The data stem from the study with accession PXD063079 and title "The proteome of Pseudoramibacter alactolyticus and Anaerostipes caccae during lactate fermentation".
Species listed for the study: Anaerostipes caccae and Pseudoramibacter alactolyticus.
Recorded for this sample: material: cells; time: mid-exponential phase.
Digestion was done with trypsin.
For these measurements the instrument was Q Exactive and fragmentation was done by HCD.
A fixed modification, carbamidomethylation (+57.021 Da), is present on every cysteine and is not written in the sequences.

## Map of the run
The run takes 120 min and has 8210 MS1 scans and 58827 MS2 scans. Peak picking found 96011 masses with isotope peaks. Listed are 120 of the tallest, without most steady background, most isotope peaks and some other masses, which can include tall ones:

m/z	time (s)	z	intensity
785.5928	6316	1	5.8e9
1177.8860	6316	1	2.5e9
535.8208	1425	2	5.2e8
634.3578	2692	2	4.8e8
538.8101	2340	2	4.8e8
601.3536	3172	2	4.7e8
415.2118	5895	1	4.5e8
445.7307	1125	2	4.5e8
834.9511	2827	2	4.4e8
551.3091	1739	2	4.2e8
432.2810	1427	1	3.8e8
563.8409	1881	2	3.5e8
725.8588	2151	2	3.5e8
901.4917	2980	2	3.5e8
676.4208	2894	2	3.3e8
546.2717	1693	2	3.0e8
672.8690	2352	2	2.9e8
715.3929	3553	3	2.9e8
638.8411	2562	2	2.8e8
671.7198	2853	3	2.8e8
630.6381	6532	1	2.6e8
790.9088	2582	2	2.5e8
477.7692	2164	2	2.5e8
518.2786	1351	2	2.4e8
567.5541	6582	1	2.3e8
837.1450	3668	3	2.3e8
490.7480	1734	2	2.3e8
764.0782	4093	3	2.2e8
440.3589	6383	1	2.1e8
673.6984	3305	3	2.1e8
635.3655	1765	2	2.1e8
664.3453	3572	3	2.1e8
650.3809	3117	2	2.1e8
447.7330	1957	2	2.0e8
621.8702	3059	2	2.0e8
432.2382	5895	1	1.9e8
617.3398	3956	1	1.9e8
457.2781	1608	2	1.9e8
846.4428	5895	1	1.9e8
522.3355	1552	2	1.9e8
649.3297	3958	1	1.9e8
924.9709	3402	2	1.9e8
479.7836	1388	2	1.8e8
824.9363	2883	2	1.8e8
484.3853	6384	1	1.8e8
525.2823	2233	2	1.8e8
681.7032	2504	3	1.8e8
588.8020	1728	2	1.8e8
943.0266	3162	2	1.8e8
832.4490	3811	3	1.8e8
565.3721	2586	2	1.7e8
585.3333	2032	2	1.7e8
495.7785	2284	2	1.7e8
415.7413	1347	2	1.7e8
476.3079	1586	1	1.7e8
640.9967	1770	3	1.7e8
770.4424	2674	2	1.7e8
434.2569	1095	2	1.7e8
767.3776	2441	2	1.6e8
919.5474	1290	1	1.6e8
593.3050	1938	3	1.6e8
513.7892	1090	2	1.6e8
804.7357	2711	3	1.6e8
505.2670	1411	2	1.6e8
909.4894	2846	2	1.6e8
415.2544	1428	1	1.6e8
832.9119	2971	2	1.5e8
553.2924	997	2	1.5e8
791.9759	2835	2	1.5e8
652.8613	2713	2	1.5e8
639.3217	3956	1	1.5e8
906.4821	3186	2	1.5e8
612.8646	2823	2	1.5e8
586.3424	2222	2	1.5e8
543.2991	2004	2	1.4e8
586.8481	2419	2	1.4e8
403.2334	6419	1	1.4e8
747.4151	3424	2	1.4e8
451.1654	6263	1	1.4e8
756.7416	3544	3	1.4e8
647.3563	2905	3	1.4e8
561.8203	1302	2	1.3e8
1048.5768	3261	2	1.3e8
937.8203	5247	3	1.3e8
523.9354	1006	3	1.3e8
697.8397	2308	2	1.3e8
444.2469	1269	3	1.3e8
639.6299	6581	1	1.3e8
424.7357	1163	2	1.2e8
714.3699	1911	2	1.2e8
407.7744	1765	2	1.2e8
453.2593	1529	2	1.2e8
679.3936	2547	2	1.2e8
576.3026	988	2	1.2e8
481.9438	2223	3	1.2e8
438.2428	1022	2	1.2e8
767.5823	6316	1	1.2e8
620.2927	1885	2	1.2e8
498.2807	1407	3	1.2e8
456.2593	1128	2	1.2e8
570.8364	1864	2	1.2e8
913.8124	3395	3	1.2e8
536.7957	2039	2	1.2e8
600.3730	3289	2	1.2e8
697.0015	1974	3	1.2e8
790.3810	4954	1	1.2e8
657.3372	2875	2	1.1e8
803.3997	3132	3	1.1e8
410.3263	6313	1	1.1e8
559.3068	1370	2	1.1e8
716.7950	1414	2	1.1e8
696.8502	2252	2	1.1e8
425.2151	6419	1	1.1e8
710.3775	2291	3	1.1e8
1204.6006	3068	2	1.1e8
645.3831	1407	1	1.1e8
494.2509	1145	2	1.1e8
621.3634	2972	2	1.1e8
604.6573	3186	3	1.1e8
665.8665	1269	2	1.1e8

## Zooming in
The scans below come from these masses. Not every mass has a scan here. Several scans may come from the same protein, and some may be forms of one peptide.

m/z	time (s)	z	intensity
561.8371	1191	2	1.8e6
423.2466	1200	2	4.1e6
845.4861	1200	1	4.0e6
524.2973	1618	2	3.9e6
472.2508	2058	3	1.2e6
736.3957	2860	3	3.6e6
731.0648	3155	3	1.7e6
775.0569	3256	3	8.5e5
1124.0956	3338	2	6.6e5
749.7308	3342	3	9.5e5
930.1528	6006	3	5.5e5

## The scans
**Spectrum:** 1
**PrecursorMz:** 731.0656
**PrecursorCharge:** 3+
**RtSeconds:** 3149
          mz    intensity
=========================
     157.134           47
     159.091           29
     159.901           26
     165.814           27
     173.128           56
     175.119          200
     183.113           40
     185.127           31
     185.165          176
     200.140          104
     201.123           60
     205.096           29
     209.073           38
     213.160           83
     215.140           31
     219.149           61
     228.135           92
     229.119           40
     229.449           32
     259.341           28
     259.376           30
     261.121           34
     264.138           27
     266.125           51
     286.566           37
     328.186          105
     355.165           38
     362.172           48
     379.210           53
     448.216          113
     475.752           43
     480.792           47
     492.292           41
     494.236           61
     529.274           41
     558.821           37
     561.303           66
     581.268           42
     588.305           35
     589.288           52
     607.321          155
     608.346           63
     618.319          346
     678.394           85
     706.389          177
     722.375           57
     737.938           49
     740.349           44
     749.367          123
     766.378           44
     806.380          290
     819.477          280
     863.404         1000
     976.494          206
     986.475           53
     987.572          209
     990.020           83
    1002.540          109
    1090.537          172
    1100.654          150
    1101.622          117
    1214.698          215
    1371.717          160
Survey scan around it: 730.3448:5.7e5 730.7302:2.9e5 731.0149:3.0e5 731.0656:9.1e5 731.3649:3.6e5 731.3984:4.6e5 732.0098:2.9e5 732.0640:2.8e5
Matches:
* IVDLGAHIPAINIGGMGISGER with an M+1 precursor [secure]
Fragment annotation: y1 175.119 | y4 448.216 | y5 561.303 | y6 618.319 | y7 749.367 | y8 806.380 | y9 863.404 | y10 976.494 | y11 1090.537 | y14 1371.717 | b2 213.160 | b3 328.186 | b7 706.389 | b8 819.477 | b10 987.572 | b11 1100.654 | b12 1214.698 | a2 185.165 | a7 678.394 | int. IS-CO 173.128 | int. IS-H2O 183.113 | int. IN-CO 200.140 | int. IS 201.123 | int. IN 228.135 | int. DL 229.119 | int. GAH 266.125 | int. LGAH 379.210

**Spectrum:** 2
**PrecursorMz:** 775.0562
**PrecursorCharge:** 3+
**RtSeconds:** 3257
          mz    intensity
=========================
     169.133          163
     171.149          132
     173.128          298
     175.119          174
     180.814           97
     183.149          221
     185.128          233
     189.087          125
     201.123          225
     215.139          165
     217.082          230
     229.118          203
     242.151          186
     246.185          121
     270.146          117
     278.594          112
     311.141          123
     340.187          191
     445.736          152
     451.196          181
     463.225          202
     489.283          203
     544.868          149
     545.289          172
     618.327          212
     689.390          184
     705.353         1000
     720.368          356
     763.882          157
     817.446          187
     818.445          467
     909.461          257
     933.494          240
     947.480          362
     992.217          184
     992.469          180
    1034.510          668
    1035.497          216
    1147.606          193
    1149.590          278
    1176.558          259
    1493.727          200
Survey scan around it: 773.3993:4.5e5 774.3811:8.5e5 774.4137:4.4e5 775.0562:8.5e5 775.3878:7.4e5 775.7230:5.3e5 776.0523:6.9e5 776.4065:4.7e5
Matches:
* ALFDM(+15.99)KPEEVISEISESNLR [probable]
Fragment annotation: y1 175.119 | y4 489.283 | y5 618.327 | y6 705.353 | y7 818.445 | y8 947.480 | y9 1034.510 | y10 1147.606 | b2 185.128 | b10 1176.558

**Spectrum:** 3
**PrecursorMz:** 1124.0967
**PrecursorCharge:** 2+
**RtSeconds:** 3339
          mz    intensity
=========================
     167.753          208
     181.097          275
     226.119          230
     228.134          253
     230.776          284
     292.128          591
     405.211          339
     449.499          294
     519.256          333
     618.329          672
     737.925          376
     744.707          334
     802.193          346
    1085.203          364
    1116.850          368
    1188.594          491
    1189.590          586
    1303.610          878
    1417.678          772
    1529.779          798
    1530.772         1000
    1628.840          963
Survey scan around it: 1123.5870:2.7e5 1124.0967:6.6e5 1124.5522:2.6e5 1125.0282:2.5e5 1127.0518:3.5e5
Matches:
* YQLNVVLLDGENDVANQITK with an M+1 precursor [probable]
Fragment annotation: y11 1188.594 | y12 1303.610 | y14 1529.779 | y15 1628.840 | b2 292.128 | b3 405.211 | b4 519.256 | b5 618.329 | int. LN 228.134 | y11 isotope 1189.590 | y14 isotope 1530.772

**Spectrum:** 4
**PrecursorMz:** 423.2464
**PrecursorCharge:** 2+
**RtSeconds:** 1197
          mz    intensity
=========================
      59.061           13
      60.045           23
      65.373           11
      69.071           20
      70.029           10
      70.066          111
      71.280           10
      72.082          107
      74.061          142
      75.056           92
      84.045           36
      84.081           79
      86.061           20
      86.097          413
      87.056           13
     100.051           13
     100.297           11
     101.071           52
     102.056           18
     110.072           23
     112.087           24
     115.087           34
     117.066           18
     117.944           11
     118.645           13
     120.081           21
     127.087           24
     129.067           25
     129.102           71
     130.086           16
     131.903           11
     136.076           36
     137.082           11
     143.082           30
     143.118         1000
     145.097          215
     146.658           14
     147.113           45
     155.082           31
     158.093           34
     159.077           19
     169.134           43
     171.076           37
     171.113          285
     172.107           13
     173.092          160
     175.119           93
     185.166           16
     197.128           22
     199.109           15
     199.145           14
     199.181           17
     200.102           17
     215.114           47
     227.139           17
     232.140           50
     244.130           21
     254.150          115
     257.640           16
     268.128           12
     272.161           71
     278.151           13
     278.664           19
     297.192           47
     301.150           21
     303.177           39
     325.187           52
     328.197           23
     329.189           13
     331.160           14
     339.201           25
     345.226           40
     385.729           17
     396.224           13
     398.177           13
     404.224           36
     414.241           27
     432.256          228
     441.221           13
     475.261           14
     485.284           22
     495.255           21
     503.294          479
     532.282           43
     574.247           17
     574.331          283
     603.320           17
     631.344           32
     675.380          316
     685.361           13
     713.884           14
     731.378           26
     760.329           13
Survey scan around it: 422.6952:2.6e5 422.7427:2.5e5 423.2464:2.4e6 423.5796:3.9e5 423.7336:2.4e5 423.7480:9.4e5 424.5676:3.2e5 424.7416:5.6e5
Matches:
* GITAASLGR [secure]
Fragment annotation: y1 175.119 | y2 232.140 | y3 345.226 | y4 432.256 | y5 503.294 | y6 574.331 | y7 675.380 | b2 171.113 | b3 272.161 | y1-NH3 158.093 | y2-NH3 215.114 | y3-NH3 328.197 | y5-H2O 485.284 | y6-H2O++ 278.664 | y7-H2O++ 329.189 | y8-H2O++ 385.729 | b3-H2O 254.150 | b4-H2O 325.187 | b5-H2O 396.224 | a2 143.118 | int. AA-CO 115.087 | int. AA 143.082 | int. TA-CO 145.097 | int. TA-H2O 155.082 | int. AS 159.077 | int. TA 173.092 | int. TAA 244.130 | int. TAAS 331.160 | immonium S 60.045 | immonium T 74.061 | immonium L/I 86.097 | immonium R-NH3 112.087

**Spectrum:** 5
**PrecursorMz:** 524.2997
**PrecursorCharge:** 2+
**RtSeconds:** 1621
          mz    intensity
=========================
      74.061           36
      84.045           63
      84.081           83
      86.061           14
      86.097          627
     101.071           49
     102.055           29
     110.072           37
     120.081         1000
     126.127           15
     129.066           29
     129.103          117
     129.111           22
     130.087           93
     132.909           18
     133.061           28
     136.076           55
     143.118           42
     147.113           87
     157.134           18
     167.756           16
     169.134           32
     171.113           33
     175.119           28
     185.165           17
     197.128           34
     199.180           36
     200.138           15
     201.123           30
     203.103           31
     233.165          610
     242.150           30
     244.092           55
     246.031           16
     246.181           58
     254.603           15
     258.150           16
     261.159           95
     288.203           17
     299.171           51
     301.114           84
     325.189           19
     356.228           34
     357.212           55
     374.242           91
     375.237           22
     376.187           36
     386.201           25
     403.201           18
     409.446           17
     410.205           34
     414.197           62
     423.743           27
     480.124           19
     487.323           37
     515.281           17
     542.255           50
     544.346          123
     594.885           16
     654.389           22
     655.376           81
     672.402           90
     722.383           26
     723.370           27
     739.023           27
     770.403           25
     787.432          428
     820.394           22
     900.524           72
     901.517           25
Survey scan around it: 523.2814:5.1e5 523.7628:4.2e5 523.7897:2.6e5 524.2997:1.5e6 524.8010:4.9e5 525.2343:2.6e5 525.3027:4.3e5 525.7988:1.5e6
Matches:
* FLDQGIQVK [probable]
Fragment annotation: y1 147.113 | y2 246.181 | y3 374.242 | y4 487.323 | y5 544.346 | y6 672.402 | y7 787.432 | y8 900.524 | b2 261.159 | b3 376.187 | y1-H2O 129.103 | y1-NH3 130.087 | y3-H2O 356.228 | y3-NH3 357.212 | y6-NH3 655.376 | y7-NH3 770.403 | a2 233.165 | int. GI-CO 143.118 | int. GI 171.113 | int. IQ 242.150 | int. DQ 244.092 | int. QGI 299.171 | int. DQG 301.114 | int. LDQG 414.197 | immonium Q-NH3 84.045 | immonium K-NH3 84.081 | immonium L/I 86.097 | immonium Q 101.071 | immonium F 120.081

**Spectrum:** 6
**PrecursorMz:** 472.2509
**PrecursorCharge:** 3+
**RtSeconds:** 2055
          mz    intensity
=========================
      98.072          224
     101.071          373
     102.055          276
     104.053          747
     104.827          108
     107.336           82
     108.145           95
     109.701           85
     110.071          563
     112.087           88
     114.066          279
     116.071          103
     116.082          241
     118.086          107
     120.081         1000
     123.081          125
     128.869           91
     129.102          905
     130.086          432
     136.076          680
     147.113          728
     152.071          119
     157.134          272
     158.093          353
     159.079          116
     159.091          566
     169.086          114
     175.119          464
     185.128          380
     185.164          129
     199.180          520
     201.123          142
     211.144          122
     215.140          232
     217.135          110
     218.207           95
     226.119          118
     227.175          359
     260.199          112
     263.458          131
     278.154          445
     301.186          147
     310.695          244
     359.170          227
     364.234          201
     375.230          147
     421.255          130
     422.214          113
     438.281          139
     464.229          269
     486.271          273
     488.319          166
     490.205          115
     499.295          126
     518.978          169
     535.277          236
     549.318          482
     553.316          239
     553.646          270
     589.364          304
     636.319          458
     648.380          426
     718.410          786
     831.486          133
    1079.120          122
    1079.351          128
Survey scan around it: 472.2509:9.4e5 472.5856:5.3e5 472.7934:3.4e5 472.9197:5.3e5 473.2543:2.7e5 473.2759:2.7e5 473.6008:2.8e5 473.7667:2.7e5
Matches:
* LIHGQVMTAWMK [secure]
Fragment annotation: y1 147.113 | y2 278.154 | y3 464.229 | y4 535.277 | y5 636.319 | b2 227.175 | b3 364.234 | b4 421.255 | b5 549.318 | b6 648.380 | y1-H2O 129.102 | y1-NH3 130.086 | a2 199.180 | int. TAW 359.170 | int. HGQV 422.214 | immonium Q 101.071 | immonium M 104.053 | immonium H 110.071 | immonium W 159.091

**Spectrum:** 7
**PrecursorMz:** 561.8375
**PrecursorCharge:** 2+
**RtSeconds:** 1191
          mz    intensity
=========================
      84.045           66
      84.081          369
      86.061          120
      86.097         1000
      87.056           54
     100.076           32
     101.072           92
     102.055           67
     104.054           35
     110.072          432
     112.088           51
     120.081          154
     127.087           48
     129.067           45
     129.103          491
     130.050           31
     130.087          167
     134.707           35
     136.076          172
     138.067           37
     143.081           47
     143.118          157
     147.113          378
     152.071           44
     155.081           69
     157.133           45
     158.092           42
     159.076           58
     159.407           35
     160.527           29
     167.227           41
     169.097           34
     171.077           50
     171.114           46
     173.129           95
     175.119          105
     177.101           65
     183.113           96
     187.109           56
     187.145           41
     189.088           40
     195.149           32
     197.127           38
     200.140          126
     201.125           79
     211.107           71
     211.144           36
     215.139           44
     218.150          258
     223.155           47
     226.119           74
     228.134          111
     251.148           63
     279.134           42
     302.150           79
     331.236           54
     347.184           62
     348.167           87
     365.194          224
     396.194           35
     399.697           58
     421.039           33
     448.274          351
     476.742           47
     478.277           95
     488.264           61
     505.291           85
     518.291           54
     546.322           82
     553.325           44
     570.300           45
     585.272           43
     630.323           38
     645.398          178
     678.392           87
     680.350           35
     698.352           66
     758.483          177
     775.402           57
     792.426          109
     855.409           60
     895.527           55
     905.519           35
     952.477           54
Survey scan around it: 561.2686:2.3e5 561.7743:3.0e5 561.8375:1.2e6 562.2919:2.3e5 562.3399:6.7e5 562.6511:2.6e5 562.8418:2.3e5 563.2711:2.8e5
Matches:
* LNHLVTNIAK [secure]
Fragment annotation: y1 147.113 | y2 218.150 | y3 331.236 | y5 546.322 | y6 645.398 | y7 758.483 | y8 895.527 | y8++ 448.274 | y9++ 505.291 | b2 228.134 | b3 365.194 | b4 478.277 | b6 678.392 | b7 792.426 | b8 905.519 | y1-H2O 129.103 | y1-NH3 130.087 | y2-NH3 201.125 | b2-NH3 211.107 | b3-H2O 347.184 | b3-NH3 348.167 | b7-NH3 775.402 | a2 200.140 | p-NH3++ 553.325 | int. HL-CO 223.155 | int. HL 251.148 | immonium K-NH3 84.081 | immonium L/I 86.097 | immonium N 87.056 | immonium H 110.072

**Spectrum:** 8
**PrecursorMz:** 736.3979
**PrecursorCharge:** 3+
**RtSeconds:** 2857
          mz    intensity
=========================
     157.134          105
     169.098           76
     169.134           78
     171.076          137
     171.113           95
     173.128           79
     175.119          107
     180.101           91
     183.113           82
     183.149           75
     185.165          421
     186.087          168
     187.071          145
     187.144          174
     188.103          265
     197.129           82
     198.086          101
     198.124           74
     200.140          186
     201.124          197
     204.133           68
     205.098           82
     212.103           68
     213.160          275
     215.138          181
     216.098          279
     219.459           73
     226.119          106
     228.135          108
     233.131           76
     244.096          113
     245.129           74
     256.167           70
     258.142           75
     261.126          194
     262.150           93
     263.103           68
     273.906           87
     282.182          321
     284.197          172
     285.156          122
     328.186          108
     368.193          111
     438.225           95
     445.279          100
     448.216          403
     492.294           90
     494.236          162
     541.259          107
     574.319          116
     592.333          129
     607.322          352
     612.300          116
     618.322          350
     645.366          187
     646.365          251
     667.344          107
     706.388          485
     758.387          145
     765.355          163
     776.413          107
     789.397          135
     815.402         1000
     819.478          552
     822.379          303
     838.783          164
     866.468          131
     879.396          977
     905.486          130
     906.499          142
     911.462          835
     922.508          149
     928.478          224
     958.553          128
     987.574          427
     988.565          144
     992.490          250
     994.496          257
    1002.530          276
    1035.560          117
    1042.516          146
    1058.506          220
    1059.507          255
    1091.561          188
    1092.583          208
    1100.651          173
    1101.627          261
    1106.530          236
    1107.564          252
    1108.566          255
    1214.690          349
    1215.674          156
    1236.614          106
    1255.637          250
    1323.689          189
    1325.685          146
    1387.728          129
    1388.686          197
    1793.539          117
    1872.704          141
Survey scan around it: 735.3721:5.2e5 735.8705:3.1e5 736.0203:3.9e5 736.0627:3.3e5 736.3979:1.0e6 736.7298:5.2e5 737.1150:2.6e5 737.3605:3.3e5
Matches:
* IVDLGAHIPAINIGGM(+15.99)GISGER with an M+1 precursor [secure]
Fragment annotation: y1 175.119 | y4 448.216 | y6 618.322 | y7 765.355 | y8 822.379 | y9 879.396 | y10 992.490 | y11 1106.530 | b2 213.160 | b3 328.186 | b7 706.388 | b8 819.478 | b10 987.574 | b11 1100.651 | b12 1214.690 | y4-NH3++ 216.098 | y9-CH4SO 815.402 | a2 185.165 | int. IGG 228.135 | int. IPA 282.182 | int. NIG 285.156

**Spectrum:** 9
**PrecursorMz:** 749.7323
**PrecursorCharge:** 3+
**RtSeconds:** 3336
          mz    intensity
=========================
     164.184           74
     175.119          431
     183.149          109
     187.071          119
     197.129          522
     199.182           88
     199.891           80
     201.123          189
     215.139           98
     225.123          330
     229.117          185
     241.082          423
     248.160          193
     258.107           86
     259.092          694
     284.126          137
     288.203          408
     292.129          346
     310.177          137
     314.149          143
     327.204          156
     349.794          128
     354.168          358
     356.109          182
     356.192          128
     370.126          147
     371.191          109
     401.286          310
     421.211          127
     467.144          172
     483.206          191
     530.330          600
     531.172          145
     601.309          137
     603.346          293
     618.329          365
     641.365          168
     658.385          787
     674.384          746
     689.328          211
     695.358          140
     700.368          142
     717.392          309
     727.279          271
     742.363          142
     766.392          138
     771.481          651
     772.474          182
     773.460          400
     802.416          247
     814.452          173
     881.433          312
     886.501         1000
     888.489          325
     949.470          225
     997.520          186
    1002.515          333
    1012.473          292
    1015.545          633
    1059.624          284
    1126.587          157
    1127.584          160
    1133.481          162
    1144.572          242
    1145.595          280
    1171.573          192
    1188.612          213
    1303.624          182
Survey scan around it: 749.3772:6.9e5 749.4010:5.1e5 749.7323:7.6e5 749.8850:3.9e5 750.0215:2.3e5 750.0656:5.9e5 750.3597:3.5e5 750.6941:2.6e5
Matches:
* YQLNVVLLDGENDVANQITK with an M+1 precursor [secure]
Fragment annotation: y2 248.160 | y5 603.346 | y6 674.384 | y7 773.460 | y8 888.489 | y9 1002.515 | y12 1303.624 | b2 292.129 | b5 618.329 | b6 717.392 | y11-NH3 1171.573 | b5-NH3 601.309 | b6-NH3 700.368 | int. LNV 327.204 | int. QLN 356.192

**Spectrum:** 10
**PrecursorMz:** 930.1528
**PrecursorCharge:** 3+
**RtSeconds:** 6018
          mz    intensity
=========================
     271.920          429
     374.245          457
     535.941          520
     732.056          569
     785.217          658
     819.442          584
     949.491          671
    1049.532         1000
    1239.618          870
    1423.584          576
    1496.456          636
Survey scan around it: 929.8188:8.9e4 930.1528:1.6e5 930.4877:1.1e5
Matches:
* GKPEDLDLLEELATTITETALCGLGK with an M+1 precursor [uncertain]
Fragment annotation: y4 374.245 | y8 819.442 | y10 1049.532 | b11 1239.618

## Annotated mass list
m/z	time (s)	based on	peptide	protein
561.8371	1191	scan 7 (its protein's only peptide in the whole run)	LNHLVTNIAK	FAD dependent oxidoreductase (E6MJW3) (rests on one peptide)
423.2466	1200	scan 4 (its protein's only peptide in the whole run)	GITAASLGR	pyrG (rests on one peptide)
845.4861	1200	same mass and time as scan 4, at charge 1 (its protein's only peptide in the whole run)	GITAASLGR	pyrG (rests on one peptide)
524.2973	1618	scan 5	FLDQGIQVK	PTS system sorbose subfamily IIB component (B0MEH3)
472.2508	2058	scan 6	LIHGQVMTAWMK	PTS system sorbose subfamily IIB component (B0MEH3)
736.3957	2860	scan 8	IVDLGAHIPAINIGGM(+15.99)GISGER with an M+1 precursor	PTS system sorbose subfamily IIB component (B0MEH3)
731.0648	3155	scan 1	IVDLGAHIPAINIGGMGISGER with an M+1 precursor	PTS system sorbose subfamily IIB component (B0MEH3)
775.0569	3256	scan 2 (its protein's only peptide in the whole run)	ALFDM(+15.99)KPEEVISEISESNLR	4Fe-4S binding domain protein (B0MDF9) (rests on one peptide)
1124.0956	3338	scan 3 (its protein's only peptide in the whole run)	YQLNVVLLDGENDVANQITK with an M+1 precursor	FAD dependent oxidoreductase (E6MJW3) (rests on one peptide)
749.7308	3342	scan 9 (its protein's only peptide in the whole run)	YQLNVVLLDGENDVANQITK with an M+1 precursor	FAD dependent oxidoreductase (E6MJW3) (rests on one peptide)
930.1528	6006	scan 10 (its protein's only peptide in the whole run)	GKPEDLDLLEELATTITETALCGLGK with an M+1 precursor (uncertain)	4Fe-4S binding domain protein (B0MDF9), if the peptide is right (rests on one peptide)

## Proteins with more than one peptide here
- Scans 1, 5, 6 and 8: 3 peptides of PTS system sorbose subfamily IIB component (ANACAC_01968, B0MEH3, Anaerostipes caccae). These scans cover residues 13-24, 91-112 and 132-140 of its 156 residues.
- Scans 3, 7 and 9: 2 peptides of FAD dependent oxidoreductase (HMP0721_2298, E6MJW3, Pseudoramibacter alactolyticus). These scans cover residues 44-63 and 189-198 of its 514 residues.